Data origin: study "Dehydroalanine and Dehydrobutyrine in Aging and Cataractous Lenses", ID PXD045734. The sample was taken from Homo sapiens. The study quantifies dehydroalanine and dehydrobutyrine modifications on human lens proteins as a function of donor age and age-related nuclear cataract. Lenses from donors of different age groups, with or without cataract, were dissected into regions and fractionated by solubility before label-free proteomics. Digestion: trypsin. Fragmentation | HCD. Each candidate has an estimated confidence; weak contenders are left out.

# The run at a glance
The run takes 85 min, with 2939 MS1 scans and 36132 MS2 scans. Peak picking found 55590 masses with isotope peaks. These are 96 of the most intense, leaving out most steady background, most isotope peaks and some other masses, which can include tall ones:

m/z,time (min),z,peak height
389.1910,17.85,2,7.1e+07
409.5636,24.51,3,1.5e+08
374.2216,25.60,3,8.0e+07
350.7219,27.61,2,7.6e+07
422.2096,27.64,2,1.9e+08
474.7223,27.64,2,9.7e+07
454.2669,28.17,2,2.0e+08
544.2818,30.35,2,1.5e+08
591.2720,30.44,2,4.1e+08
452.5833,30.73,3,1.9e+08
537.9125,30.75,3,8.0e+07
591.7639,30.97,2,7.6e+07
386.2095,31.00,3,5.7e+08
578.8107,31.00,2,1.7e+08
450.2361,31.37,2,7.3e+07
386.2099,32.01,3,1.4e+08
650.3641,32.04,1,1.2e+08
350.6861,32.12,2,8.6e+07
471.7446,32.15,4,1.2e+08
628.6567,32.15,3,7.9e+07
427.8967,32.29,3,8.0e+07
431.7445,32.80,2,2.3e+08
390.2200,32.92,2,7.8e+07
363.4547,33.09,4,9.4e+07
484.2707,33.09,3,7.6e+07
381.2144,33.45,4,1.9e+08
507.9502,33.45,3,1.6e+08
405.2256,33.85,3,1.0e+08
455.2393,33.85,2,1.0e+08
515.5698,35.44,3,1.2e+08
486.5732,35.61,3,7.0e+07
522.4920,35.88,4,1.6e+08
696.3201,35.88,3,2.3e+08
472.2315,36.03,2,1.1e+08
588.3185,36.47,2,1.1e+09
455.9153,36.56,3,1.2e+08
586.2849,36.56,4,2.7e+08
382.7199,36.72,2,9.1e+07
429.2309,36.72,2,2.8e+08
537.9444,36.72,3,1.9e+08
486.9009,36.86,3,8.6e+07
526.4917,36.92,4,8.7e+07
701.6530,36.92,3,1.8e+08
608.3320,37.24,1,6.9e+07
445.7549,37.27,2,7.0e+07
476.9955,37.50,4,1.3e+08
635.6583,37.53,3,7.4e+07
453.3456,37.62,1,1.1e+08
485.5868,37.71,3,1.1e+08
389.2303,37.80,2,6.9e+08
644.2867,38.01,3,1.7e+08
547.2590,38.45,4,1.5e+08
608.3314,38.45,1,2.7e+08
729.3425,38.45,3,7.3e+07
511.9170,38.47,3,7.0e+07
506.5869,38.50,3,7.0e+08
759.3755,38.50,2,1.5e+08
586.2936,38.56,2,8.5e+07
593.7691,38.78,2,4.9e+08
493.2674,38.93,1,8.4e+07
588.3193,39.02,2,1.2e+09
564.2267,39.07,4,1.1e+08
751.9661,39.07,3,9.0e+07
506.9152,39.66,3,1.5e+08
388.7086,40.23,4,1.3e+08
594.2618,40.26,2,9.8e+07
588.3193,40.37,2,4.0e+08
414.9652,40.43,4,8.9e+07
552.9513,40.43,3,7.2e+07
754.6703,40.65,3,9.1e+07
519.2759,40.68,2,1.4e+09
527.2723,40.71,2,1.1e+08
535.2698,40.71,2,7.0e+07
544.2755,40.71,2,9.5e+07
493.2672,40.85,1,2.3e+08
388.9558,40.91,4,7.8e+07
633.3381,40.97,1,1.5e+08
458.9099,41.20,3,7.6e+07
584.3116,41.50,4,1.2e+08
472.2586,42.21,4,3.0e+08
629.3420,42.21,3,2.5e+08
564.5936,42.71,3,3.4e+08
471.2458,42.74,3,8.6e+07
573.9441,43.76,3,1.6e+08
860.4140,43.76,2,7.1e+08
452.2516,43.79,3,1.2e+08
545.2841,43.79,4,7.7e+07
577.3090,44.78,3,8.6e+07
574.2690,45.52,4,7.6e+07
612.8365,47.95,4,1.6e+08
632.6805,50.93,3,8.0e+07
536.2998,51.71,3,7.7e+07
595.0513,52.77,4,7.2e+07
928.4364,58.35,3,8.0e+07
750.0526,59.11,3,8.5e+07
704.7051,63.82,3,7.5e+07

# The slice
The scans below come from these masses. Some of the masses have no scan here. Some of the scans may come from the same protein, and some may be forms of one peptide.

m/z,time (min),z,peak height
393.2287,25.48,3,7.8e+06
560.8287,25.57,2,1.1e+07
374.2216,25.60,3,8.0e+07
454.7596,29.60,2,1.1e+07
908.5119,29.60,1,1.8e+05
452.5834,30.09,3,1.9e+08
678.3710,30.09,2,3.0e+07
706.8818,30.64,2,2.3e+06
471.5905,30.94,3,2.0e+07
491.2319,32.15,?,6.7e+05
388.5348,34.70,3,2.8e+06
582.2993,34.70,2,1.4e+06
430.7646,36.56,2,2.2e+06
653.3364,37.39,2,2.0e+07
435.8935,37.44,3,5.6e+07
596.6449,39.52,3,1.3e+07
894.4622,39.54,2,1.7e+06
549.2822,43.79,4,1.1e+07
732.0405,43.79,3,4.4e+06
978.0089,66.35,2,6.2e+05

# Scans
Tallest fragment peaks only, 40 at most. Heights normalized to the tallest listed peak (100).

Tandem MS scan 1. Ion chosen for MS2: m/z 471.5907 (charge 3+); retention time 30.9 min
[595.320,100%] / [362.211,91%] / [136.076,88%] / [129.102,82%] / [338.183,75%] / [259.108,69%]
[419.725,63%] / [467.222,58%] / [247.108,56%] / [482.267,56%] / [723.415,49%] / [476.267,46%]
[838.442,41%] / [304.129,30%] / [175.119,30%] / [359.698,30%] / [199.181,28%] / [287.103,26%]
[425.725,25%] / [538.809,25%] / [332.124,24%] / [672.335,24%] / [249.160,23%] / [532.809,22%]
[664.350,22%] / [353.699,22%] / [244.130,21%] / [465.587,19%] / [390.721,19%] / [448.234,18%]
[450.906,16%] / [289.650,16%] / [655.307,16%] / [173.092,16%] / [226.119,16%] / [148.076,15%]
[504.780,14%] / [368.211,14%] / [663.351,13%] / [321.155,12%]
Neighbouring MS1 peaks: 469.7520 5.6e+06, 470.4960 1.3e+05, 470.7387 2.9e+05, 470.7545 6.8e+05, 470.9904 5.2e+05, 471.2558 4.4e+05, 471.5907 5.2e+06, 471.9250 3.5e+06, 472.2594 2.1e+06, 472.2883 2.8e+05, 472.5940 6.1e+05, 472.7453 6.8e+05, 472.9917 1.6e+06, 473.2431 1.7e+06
First choice: unknown

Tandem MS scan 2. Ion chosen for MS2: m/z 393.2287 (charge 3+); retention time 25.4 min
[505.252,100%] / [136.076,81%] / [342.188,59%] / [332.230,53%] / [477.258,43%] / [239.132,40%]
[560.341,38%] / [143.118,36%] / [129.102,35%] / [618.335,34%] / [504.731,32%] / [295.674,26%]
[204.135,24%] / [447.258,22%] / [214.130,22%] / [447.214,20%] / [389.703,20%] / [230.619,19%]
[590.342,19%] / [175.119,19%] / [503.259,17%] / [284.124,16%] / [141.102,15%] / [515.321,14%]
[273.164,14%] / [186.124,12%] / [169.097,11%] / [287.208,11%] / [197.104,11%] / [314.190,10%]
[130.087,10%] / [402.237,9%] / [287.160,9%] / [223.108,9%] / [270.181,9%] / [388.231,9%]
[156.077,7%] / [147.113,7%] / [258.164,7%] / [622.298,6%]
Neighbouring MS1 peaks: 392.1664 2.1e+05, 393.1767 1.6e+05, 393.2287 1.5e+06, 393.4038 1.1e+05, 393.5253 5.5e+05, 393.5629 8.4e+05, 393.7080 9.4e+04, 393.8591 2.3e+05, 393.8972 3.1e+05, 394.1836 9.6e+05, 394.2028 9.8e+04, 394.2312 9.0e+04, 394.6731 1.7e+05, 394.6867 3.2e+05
First choice: GRQYLLDK(cam)K (fair, 70%)
What each peak is:
[505.252,100%] (b4) / [136.076,81%] (Imm-Y) / [342.188,59%] (b3) / [332.230,53%] (y2) / [477.258,43%] (a4) / [239.132,40%] (unassigned)
[560.341,38%] (y4) / [143.118,36%] (unassigned) / [129.102,35%] (y1-H2O) / [618.335,34%] (b5) / [504.731,32%] (unassigned) / [295.674,26%] (unassigned)
[204.135,24%] (unassigned) / [447.258,22%] (y3) / [214.130,22%] (b2) / [447.214,20%] (unassigned) / [389.703,20%] (unassigned) / [230.619,19%] (unassigned)
[590.342,19%] (a5) / [175.119,19%] (unassigned) / [503.259,17%] (unassigned) / [284.124,16%] (unassigned) / [141.102,15%] (unassigned) / [515.321,14%] (unassigned)
[273.164,14%] (unassigned) / [186.124,12%] (unassigned) / [169.097,11%] (unassigned) / [287.208,11%] (unassigned) / [197.104,11%] (b2-NH3) / [314.190,10%] (a3)
[130.087,10%] (y1-NH3) / [402.237,9%] (unassigned) / [287.160,9%] (unassigned) / [223.108,9%] (unassigned) / [270.181,9%] (unassigned) / [388.231,9%] (unassigned)
[156.077,7%] (unassigned) / [147.113,7%] (y1) / [258.164,7%] (unassigned) / [622.298,6%] (unassigned)

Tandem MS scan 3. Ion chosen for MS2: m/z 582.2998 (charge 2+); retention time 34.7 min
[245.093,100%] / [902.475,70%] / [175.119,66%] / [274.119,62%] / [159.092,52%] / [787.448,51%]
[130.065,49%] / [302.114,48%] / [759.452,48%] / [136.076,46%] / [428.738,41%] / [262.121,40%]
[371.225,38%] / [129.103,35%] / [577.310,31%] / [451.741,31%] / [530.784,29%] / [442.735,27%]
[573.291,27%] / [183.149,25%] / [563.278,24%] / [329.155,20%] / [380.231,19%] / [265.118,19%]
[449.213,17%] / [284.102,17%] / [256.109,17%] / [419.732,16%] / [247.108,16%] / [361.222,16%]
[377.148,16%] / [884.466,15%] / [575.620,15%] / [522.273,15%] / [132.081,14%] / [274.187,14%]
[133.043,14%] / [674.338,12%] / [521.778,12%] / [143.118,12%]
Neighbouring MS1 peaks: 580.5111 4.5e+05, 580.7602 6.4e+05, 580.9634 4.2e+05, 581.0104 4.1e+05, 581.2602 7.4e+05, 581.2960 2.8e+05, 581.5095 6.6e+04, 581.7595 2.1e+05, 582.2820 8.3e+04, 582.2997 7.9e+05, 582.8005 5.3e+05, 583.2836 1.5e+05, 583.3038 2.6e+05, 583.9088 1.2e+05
First choice: EYRKPIDWG (firm, 98%)
What each peak is:
[245.093,100%] (unassigned) / [902.475,70%] (b7) / [175.119,66%] (unassigned) / [274.119,62%] (unassigned) / [159.092,52%] (Imm-W) / [787.448,51%] (b6)
[130.065,49%] (unassigned) / [302.114,48%] (unassigned) / [759.452,48%] (a6) / [136.076,46%] (Imm-Y) / [428.738,41%] (unassigned) / [262.121,40%] (y2)
[371.225,38%] (unassigned) / [129.103,35%] (unassigned) / [577.310,31%] (b4) / [451.741,31%] (b7++) / [530.784,29%] (unassigned) / [442.735,27%] (b7-H2O++)
[573.291,27%] (precursor-H2O++) / [183.149,25%] (unassigned) / [563.278,24%] (unassigned) / [329.155,20%] (unassigned) / [380.231,19%] (unassigned) / [265.118,19%] (a2)
[449.213,17%] (b3) / [284.102,17%] (unassigned) / [256.109,17%] (unassigned) / [419.732,16%] (unassigned) / [247.108,16%] (unassigned) / [361.222,16%] (unassigned)
[377.148,16%] (y3) / [884.466,15%] (b7-H2O) / [575.620,15%] (unassigned) / [522.273,15%] (unassigned) / [132.081,14%] (unassigned) / [274.187,14%] (unassigned)
[133.043,14%] (unassigned) / [674.338,12%] (unassigned) / [521.778,12%] (unassigned) / [143.118,12%] (unassigned)

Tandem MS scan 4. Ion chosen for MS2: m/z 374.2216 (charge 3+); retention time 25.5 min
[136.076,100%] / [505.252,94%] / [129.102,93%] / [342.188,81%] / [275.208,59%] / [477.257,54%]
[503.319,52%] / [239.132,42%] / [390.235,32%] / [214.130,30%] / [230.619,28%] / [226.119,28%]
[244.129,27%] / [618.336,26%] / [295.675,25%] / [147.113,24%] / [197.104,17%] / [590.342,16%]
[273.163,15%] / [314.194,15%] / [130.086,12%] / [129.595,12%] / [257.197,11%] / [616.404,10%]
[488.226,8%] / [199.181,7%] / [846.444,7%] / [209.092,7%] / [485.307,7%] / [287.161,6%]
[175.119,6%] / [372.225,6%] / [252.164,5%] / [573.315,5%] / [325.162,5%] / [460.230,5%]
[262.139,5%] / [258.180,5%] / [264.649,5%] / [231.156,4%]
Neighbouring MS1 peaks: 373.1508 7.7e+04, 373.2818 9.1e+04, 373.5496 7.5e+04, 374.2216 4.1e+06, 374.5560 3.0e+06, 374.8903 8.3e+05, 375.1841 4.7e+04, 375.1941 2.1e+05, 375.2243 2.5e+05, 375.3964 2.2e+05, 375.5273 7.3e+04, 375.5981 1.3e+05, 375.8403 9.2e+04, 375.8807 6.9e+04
First choice: GRQYLLDKK (firm, 99%)
What each peak is:
[136.076,100%] (Imm-Y) / [505.252,94%] (b4) / [129.102,93%] (y1-H2O) / [342.188,81%] (b3) / [275.208,59%] (y2) / [477.257,54%] (a4)
[503.319,52%] (y4) / [239.132,42%] (unassigned) / [390.235,32%] (y3) / [214.130,30%] (b2) / [230.619,28%] (unassigned) / [226.119,28%] (unassigned)
[244.129,27%] (internal DK) / [618.336,26%] (b5) / [295.675,25%] (unassigned) / [147.113,24%] (y1) / [197.104,17%] (b2-NH3) / [590.342,16%] (a5)
[273.163,15%] (unassigned) / [314.194,15%] (a3) / [130.086,12%] (y1-NH3) / [129.595,12%] (y2-NH3++) / [257.197,11%] (y2-H2O) / [616.404,10%] (y5)
[488.226,8%] (b4-NH3) / [199.181,7%] (unassigned) / [846.444,7%] (b7) / [209.092,7%] (unassigned) / [485.307,7%] (y4-H2O) / [287.161,6%] (unassigned)
[175.119,6%] (unassigned) / [372.225,6%] (y3-H2O) / [252.164,5%] (y4++) / [573.315,5%] (unassigned) / [325.162,5%] (b3-NH3) / [460.230,5%] (unassigned)
[262.139,5%] (unassigned) / [258.180,5%] (y2-NH3) / [264.649,5%] (unassigned) / [231.156,4%] (unassigned)

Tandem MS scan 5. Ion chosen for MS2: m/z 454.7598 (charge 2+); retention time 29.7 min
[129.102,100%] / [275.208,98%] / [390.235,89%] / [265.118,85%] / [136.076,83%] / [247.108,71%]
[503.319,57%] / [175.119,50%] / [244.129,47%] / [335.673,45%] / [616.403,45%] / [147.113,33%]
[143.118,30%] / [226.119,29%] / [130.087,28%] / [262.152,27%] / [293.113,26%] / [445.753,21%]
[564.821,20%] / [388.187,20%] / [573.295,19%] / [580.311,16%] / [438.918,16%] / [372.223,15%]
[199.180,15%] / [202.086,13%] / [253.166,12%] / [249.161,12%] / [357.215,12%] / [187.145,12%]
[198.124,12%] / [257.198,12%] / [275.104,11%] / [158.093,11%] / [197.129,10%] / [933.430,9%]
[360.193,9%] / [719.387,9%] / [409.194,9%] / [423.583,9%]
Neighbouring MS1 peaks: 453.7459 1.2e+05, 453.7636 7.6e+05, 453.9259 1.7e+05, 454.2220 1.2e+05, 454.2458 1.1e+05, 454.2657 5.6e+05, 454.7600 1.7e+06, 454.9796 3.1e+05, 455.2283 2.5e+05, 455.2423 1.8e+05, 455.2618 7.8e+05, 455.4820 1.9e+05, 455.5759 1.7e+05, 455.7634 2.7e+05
Compared with scan 4, this peptide measures about 212.14 Da lighter. Recurring here: scan 4's y1, y2, y3, y4 and y5. Shifted by that mass: scan 4's b4 to 293.113 (b2 here).
First choice: Q(deam)YLLDKK (firm, 98%)
What each peak is:
[129.102,100%] (y1-H2O) / [275.208,98%] (y2) / [390.235,89%] (y3) / [265.118,85%] (a2) / [136.076,83%] (Imm-Y) / [247.108,71%] (unassigned)
[503.319,57%] (y4) / [175.119,50%] (unassigned) / [244.129,47%] (internal DK) / [335.673,45%] (unassigned) / [616.403,45%] (y5) / [147.113,33%] (y1)
[143.118,30%] (unassigned) / [226.119,29%] (unassigned) / [130.087,28%] (y1-NH3) / [262.152,27%] (unassigned) / [293.113,26%] (b2) / [445.753,21%] (precursor-H2O++)
[564.821,20%] (unassigned) / [388.187,20%] (b3-H2O) / [573.295,19%] (unassigned) / [580.311,16%] (unassigned) / [438.918,16%] (unassigned) / [372.223,15%] (y3-H2O)
[199.180,15%] (unassigned) / [202.086,13%] (unassigned) / [253.166,12%] (unassigned) / [249.161,12%] (unassigned) / [357.215,12%] (internal LDK) / [187.145,12%] (unassigned)
[198.124,12%] (unassigned) / [257.198,12%] (y2-H2O) / [275.104,11%] (b2-H2O) / [158.093,11%] (unassigned) / [197.129,10%] (unassigned) / [933.430,9%] (unassigned)
[360.193,9%] (unassigned) / [719.387,9%] (unassigned) / [409.194,9%] (unassigned) / [423.583,9%] (unassigned)

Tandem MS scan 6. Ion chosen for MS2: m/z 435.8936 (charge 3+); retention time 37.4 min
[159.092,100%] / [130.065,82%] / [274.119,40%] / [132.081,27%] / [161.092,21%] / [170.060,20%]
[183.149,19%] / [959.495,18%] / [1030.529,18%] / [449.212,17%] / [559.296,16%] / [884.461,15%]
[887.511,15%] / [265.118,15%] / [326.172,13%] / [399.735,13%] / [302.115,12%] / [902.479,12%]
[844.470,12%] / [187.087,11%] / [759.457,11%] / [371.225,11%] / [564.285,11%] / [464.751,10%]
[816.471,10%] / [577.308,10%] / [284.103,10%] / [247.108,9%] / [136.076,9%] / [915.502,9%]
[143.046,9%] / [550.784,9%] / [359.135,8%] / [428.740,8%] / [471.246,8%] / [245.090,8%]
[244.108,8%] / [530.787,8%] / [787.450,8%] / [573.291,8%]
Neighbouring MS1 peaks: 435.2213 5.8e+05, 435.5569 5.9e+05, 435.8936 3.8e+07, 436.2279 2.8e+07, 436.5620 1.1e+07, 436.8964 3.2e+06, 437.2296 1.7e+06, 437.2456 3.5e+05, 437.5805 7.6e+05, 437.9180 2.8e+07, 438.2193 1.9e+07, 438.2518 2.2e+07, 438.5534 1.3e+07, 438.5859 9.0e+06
Relative to scan 3, the neutral mass is about 142.07 Da heavier. The peaks in common include scan 3's b3, b4, b6 and b7.
First choice: EYRKPIDWGAA (firm, 99%)
What each peak is:
[159.092,100%] (Imm-W) / [130.065,82%] (unassigned) / [274.119,40%] (unassigned) / [132.081,27%] (unassigned) / [161.092,21%] (y2) / [170.060,20%] (unassigned)
[183.149,19%] (unassigned) / [959.495,18%] (unassigned) / [1030.529,18%] (unassigned) / [449.212,17%] (b3) / [559.296,16%] (b4-H2O) / [884.461,15%] (b7-H2O)
[887.511,15%] (unassigned) / [265.118,15%] (a2) / [326.172,13%] (internal PID) / [399.735,13%] (unassigned) / [302.115,12%] (unassigned) / [902.479,12%] (b7)
[844.470,12%] (unassigned) / [187.087,11%] (unassigned) / [759.457,11%] (unassigned) / [371.225,11%] (unassigned) / [564.285,11%] (b9-H2O++) / [464.751,10%] (unassigned)
[816.471,10%] (unassigned) / [577.308,10%] (b4) / [284.103,10%] (unassigned) / [247.108,9%] (unassigned) / [136.076,9%] (Imm-Y) / [915.502,9%] (unassigned)
[143.046,9%] (unassigned) / [550.784,9%] (unassigned) / [359.135,8%] (internal DWG) / [428.740,8%] (unassigned) / [471.246,8%] (unassigned) / [245.090,8%] (unassigned)
[244.108,8%] (unassigned) / [530.787,8%] (unassigned) / [787.450,8%] (b6) / [573.291,8%] (b9++)

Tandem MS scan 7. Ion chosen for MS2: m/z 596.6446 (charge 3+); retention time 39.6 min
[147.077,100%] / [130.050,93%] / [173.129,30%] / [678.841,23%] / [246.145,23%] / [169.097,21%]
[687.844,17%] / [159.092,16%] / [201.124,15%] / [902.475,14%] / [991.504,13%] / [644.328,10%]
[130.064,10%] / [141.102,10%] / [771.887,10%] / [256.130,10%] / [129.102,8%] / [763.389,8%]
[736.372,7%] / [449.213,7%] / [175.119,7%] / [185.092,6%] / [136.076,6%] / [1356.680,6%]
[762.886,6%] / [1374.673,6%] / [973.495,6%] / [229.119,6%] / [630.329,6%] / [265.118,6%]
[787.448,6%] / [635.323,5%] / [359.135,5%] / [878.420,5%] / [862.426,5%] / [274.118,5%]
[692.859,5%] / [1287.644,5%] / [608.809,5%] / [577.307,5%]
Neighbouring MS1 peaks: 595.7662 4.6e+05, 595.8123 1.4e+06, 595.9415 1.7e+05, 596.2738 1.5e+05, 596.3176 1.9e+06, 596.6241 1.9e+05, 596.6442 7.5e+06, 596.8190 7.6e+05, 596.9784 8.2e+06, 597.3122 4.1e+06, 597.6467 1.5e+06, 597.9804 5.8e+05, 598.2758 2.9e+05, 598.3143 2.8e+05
Against scan 6, the neutral mass is about 482.25 Da heavier. The peaks in common include scan 6's b3, b4, b6 and b7.
First choice: EYRKPIDWGAASPAVQ (firm, 98%)
What each peak is:
[147.077,100%] (y1) / [130.050,93%] (y1-NH3) / [173.129,30%] (unassigned) / [678.841,23%] (b12-H2O++) / [246.145,23%] (y2) / [169.097,21%] (internal PA)
[687.844,17%] (b12++) / [159.092,16%] (Imm-W) / [201.124,15%] (unassigned) / [902.475,14%] (b7) / [991.504,13%] (unassigned) / [644.328,10%] (b11++)
[130.064,10%] (unassigned) / [141.102,10%] (internal PA-CO) / [771.887,10%] (b14++) / [256.130,10%] (internal ASP) / [129.102,8%] (unassigned) / [763.389,8%] (b14-H2O++ iso1)
[736.372,7%] (b13++) / [449.213,7%] (b3) / [175.119,7%] (unassigned) / [185.092,6%] (internal SP) / [136.076,6%] (Imm-Y) / [1356.680,6%] (b12-H2O)
[762.886,6%] (b14-H2O++) / [1374.673,6%] (b12) / [973.495,6%] (unassigned) / [229.119,6%] (y2-NH3) / [630.329,6%] (unassigned) / [265.118,6%] (a2)
[787.448,6%] (b6) / [635.323,5%] (b11-H2O++) / [359.135,5%] (internal DWG) / [878.420,5%] (unassigned) / [862.426,5%] (unassigned) / [274.118,5%] (unassigned)
[692.859,5%] (unassigned) / [1287.644,5%] (b11) / [608.809,5%] (b10++) / [577.307,5%] (b4)

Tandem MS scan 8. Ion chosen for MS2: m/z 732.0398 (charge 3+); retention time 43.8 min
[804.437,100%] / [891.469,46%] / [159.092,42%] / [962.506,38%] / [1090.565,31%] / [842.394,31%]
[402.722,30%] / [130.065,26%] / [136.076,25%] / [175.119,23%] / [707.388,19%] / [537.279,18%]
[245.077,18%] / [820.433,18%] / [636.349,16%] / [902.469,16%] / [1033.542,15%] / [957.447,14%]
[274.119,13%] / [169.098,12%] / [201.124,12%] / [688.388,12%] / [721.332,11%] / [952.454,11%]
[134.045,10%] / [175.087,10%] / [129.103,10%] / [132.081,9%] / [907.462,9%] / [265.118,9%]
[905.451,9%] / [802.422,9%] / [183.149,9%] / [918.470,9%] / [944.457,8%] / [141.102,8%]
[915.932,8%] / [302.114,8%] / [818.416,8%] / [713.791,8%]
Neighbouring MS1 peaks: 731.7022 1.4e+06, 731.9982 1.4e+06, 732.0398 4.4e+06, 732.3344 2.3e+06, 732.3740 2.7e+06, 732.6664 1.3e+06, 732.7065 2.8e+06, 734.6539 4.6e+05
First choice: EYRKP(ox)IDWGAASPAVQSFR (tentative, 40%); else EYRKPIDW(ox)GAASPAVQSFR (speculative, 25%)
What each peak is, assuming the first:
[804.437,100%] (y7) / [891.469,46%] (y8) / [159.092,42%] (Imm-W) / [962.506,38%] (y9) / [1090.565,31%] (y11) / [842.394,31%] (unassigned)
[402.722,30%] (y7++) / [130.065,26%] (unassigned) / [136.076,25%] (Imm-Y) / [175.119,23%] (y1) / [707.388,19%] (y6) / [537.279,18%] (y4)
[245.077,18%] (unassigned) / [820.433,18%] (unassigned) / [636.349,16%] (y5) / [902.469,16%] (unassigned) / [1033.542,15%] (y10) / [957.447,14%] (unassigned)
[274.119,13%] (internal DW-CO) / [169.098,12%] (internal PA) / [201.124,12%] (unassigned) / [688.388,12%] (unassigned) / [721.332,11%] (unassigned) / [952.454,11%] (unassigned)
[134.045,10%] (unassigned) / [175.087,10%] (unassigned) / [129.103,10%] (unassigned) / [132.081,9%] (unassigned) / [907.462,9%] (unassigned) / [265.118,9%] (a2)
[905.451,9%] (unassigned) / [802.422,9%] (unassigned) / [183.149,9%] (unassigned) / [918.470,9%] (b7) / [944.457,8%] (unassigned) / [141.102,8%] (internal PA-CO)
[915.932,8%] (unassigned) / [302.114,8%] (internal DW) / [818.416,8%] (unassigned) / [713.791,8%] (unassigned)

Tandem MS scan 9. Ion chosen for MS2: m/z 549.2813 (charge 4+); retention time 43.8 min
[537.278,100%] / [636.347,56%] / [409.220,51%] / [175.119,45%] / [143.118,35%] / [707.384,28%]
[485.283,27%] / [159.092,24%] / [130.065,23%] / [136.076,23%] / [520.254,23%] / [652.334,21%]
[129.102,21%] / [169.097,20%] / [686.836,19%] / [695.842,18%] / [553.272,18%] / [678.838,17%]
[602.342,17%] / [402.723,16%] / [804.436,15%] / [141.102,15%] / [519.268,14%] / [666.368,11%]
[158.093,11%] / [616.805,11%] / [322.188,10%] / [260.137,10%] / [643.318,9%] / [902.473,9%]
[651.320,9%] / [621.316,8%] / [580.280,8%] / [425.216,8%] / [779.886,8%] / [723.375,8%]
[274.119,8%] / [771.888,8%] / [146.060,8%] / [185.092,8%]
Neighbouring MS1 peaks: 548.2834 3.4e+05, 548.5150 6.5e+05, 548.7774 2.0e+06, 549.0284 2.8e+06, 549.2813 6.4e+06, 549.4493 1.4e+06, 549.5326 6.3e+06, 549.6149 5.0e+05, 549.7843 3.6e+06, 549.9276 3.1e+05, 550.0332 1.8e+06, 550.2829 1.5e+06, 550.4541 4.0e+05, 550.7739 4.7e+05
First choice: EYRKPIDW(ox)GAASPAVQSFR (fair, 65%)
What each peak is:
[537.278,100%] (y4) / [636.347,56%] (y5) / [409.220,51%] (y3) / [175.119,45%] (y1) / [143.118,35%] (unassigned) / [707.384,28%] (y6)
[485.283,27%] (unassigned) / [159.092,24%] (Imm-W) / [130.065,23%] (unassigned) / [136.076,23%] (Imm-Y) / [520.254,23%] (unassigned) / [652.334,21%] (unassigned)
[129.102,21%] (unassigned) / [169.097,20%] (internal PA) / [686.836,19%] (b12-H2O++) / [695.842,18%] (b12++) / [553.272,18%] (unassigned) / [678.838,17%] (unassigned)
[602.342,17%] (unassigned) / [402.723,16%] (y7++) / [804.436,15%] (y7) / [141.102,15%] (internal PA-CO) / [519.268,14%] (y4-H2O) / [666.368,11%] (unassigned)
[158.093,11%] (y1-NH3) / [616.805,11%] (b10++) / [322.188,10%] (y2) / [260.137,10%] (y4-H2O++) / [643.318,9%] (b11-H2O++) / [902.473,9%] (b7)
[651.320,9%] (unassigned) / [621.316,8%] (unassigned) / [580.280,8%] (unassigned) / [425.216,8%] (unassigned) / [779.886,8%] (b14++) / [723.375,8%] (unassigned)
[274.119,8%] (unassigned) / [771.888,8%] (unassigned) / [146.060,8%] (unassigned) / [185.092,8%] (internal SP)

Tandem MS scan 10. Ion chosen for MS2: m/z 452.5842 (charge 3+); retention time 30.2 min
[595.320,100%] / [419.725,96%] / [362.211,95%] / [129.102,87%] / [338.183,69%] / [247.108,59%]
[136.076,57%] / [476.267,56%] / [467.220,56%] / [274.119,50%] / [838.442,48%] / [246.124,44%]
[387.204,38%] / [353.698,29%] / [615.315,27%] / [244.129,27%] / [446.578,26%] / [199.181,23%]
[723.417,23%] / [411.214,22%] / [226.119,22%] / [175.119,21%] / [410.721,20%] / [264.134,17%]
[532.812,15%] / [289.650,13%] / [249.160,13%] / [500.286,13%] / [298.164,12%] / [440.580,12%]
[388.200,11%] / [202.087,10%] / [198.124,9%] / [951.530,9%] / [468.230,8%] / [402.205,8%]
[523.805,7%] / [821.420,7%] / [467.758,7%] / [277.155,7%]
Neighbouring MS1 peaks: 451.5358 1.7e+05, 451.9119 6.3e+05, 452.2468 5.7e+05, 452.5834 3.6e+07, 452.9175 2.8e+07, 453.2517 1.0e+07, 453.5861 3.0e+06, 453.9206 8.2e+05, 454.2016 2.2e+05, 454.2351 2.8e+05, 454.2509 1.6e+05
First choice: QYLLDKKEYR (firm, 99%)
What each peak is:
[595.320,100%] (y4) / [419.725,96%] (y6++) / [362.211,95%] (y5++) / [129.102,87%] (unassigned) / [338.183,69%] (y2) / [247.108,59%] (unassigned)
[136.076,57%] (Imm-Y) / [476.267,56%] (y7++) / [467.220,56%] (y3) / [274.119,50%] (b2-H2O) / [838.442,48%] (y6) / [246.124,44%] (unassigned)
[387.204,38%] (b3-H2O) / [353.698,29%] (y5-NH3++) / [615.315,27%] (b5-H2O) / [244.129,27%] (internal DK) / [446.578,26%] (precursor-H2O+++) / [199.181,23%] (unassigned)
[723.417,23%] (y5) / [411.214,22%] (y6-NH3++) / [226.119,22%] (unassigned) / [175.119,21%] (y1) / [410.721,20%] (y6-H2O++) / [264.134,17%] (a2)
[532.812,15%] (y8++) / [289.650,13%] (y4-NH3++) / [249.160,13%] (internal YL-CO) / [500.286,13%] (b4-H2O) / [298.164,12%] (y4++) / [440.580,12%] (unassigned)
[388.200,11%] (unassigned) / [202.087,10%] (unassigned) / [198.124,9%] (unassigned) / [951.530,9%] (y7) / [468.230,8%] (unassigned) / [402.205,8%] (unassigned)
[523.805,7%] (y8-H2O++) / [821.420,7%] (y6-NH3) / [467.758,7%] (y7-NH3++) / [277.155,7%] (internal YL)

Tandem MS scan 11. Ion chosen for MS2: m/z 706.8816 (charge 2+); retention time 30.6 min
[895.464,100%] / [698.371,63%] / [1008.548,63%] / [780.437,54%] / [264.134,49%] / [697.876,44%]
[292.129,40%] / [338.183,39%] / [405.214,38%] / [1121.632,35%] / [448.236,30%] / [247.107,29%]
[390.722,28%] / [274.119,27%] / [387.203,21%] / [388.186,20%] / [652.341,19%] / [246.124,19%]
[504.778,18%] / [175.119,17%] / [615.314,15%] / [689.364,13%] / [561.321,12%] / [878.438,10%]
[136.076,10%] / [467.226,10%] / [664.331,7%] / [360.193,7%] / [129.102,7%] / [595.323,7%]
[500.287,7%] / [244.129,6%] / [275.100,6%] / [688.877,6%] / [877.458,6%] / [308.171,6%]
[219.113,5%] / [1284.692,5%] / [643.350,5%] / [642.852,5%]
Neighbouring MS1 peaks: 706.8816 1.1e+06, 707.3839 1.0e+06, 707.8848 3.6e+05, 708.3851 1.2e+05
Compared with scan 10, this peptide measures about 57.02 Da heavier. Shared peaks include scan 10's y1, y2 and y3. Moved by the same mass, divided by the ion's charge: that scan's y4 to 652.341, y5 to 780.437, y5++ to 390.722, y6 to 895.464, y6++ to 448.236.
First choice: QYLLDKK(cam)EYR (tentative, 60%); else QYLLDK(cam)KEYR (speculative, 15%)
What each peak is, assuming the first:
[895.464,100%] (y6) / [698.371,63%] (precursor-NH3++) / [1008.548,63%] (y7) / [780.437,54%] (y5) / [264.134,49%] (a2) / [697.876,44%] (precursor-H2O++)
[292.129,40%] (b2) / [338.183,39%] (y2) / [405.214,38%] (b3) / [1121.632,35%] (y8) / [448.236,30%] (y6++) / [247.107,29%] (unassigned)
[390.722,28%] (y5++) / [274.119,27%] (b2-H2O) / [387.203,21%] (b3-H2O) / [388.186,20%] (b3-NH3) / [652.341,19%] (y4) / [246.124,19%] (unassigned)
[504.778,18%] (y7++) / [175.119,17%] (y1) / [615.314,15%] (b5-H2O) / [689.364,13%] (unassigned) / [561.321,12%] (y8++) / [878.438,10%] (y6-NH3)
[136.076,10%] (Imm-Y) / [467.226,10%] (y3) / [664.331,7%] (unassigned) / [360.193,7%] (unassigned) / [129.102,7%] (unassigned) / [595.323,7%] (unassigned)
[500.287,7%] (b4-H2O) / [244.129,6%] (internal DK) / [275.100,6%] (b2-NH3) / [688.877,6%] (unassigned) / [877.458,6%] (y6-H2O) / [308.171,6%] (unassigned)
[219.113,5%] (unassigned) / [1284.692,5%] (y9) / [643.350,5%] (y9++ iso1) / [642.852,5%] (y9++)

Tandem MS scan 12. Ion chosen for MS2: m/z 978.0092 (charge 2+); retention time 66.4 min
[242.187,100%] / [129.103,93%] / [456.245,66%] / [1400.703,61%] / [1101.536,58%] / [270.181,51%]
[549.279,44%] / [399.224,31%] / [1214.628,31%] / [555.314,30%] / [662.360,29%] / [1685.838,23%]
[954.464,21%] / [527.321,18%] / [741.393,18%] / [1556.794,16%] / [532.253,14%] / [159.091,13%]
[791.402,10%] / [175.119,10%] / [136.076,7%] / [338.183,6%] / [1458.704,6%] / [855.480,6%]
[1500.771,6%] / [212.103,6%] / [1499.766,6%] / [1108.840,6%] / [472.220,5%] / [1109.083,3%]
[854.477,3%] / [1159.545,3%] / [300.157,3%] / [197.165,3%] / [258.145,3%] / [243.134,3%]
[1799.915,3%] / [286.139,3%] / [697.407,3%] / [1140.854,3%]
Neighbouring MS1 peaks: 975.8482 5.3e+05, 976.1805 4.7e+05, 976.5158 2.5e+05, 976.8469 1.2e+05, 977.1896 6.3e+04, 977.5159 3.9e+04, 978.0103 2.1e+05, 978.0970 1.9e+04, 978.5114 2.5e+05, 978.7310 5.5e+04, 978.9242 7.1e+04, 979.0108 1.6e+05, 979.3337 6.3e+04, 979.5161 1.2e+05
First choice: (cam)-VLEGVWIFYELPNYR (fair, 70%)
What each peak is:
[242.187,100%] (a2) / [129.103,93%] (a1) / [456.245,66%] (b4) / [1400.703,61%] (y10) / [1101.536,58%] (y8) / [270.181,51%] (b2)
[549.279,44%] (y4) / [399.224,31%] (b3) / [1214.628,31%] (y9) / [555.314,30%] (b5) / [662.360,29%] (y5) / [1685.838,23%] (y13)
[954.464,21%] (y7) / [527.321,18%] (a5) / [741.393,18%] (b6) / [1556.794,16%] (y12) / [532.253,14%] (y4-NH3) / [159.091,13%] (Imm-W)
[791.402,10%] (y6) / [175.119,10%] (y1) / [136.076,7%] (Imm-Y) / [338.183,6%] (y2) / [1458.704,6%] (unassigned) / [855.480,6%] (unassigned)
[1500.771,6%] (y11 iso1) / [212.103,6%] (internal PN) / [1499.766,6%] (y11) / [1108.840,6%] (unassigned) / [472.220,5%] (internal EGVW) / [1109.083,3%] (unassigned)
[854.477,3%] (b7) / [1159.545,3%] (unassigned) / [300.157,3%] (internal LEG) / [197.165,3%] (unassigned) / [258.145,3%] (unassigned) / [243.134,3%] (internal LE)
[1799.915,3%] (unassigned) / [286.139,3%] (internal EGV) / [697.407,3%] (unassigned) / [1140.854,3%] (unassigned)

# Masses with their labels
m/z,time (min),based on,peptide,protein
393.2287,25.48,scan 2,GRQYLLDK(cam)K (uncertain),"CRYGS, if the peptide is right"
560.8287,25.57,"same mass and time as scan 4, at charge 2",GRQYLLDKK,CRYGS
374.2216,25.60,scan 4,GRQYLLDKK,CRYGS
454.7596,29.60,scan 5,Q(deam)YLLDKK,CRYGS
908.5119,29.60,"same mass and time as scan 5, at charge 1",Q(deam)YLLDKK,CRYGS
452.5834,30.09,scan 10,QYLLDKKEYR,CRYGS
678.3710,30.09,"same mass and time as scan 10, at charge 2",QYLLDKKEYR,CRYGS
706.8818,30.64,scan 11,QYLLDKK(cam)EYR (uncertain),"CRYGS, if the peptide is right"
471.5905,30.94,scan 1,not assigned,-
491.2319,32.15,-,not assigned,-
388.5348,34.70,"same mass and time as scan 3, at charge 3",EYRKPIDWG,CRYGS
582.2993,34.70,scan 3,EYRKPIDWG,CRYGS
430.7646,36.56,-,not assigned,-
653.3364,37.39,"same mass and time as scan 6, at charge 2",EYRKPIDWGAA,CRYGS
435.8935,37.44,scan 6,EYRKPIDWGAA,CRYGS
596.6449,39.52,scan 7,EYRKPIDWGAASPAVQ,CRYGS
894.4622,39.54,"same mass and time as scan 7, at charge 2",EYRKPIDWGAASPAVQ,CRYGS
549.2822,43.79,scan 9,EYRKPIDW(ox)GAASPAVQSFR (uncertain),"CRYGS, if the peptide is right"
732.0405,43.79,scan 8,EYRKP(ox)IDWGAASPAVQSFR (only a guess),"CRYGS, if the peptide is right"
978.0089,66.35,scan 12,(cam)-VLEGVWIFYELPNYR (uncertain),"CRYGS, if the peptide is right"

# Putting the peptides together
- Scans 3, 4, 5, 6, 7 and 10: 6 peptides of Gamma-crystallin S (CRYGS, P22914). These scans cover residues 147-171 of its 178 residues. Scans 2, 8, 9, 11 and 12 may belong here too.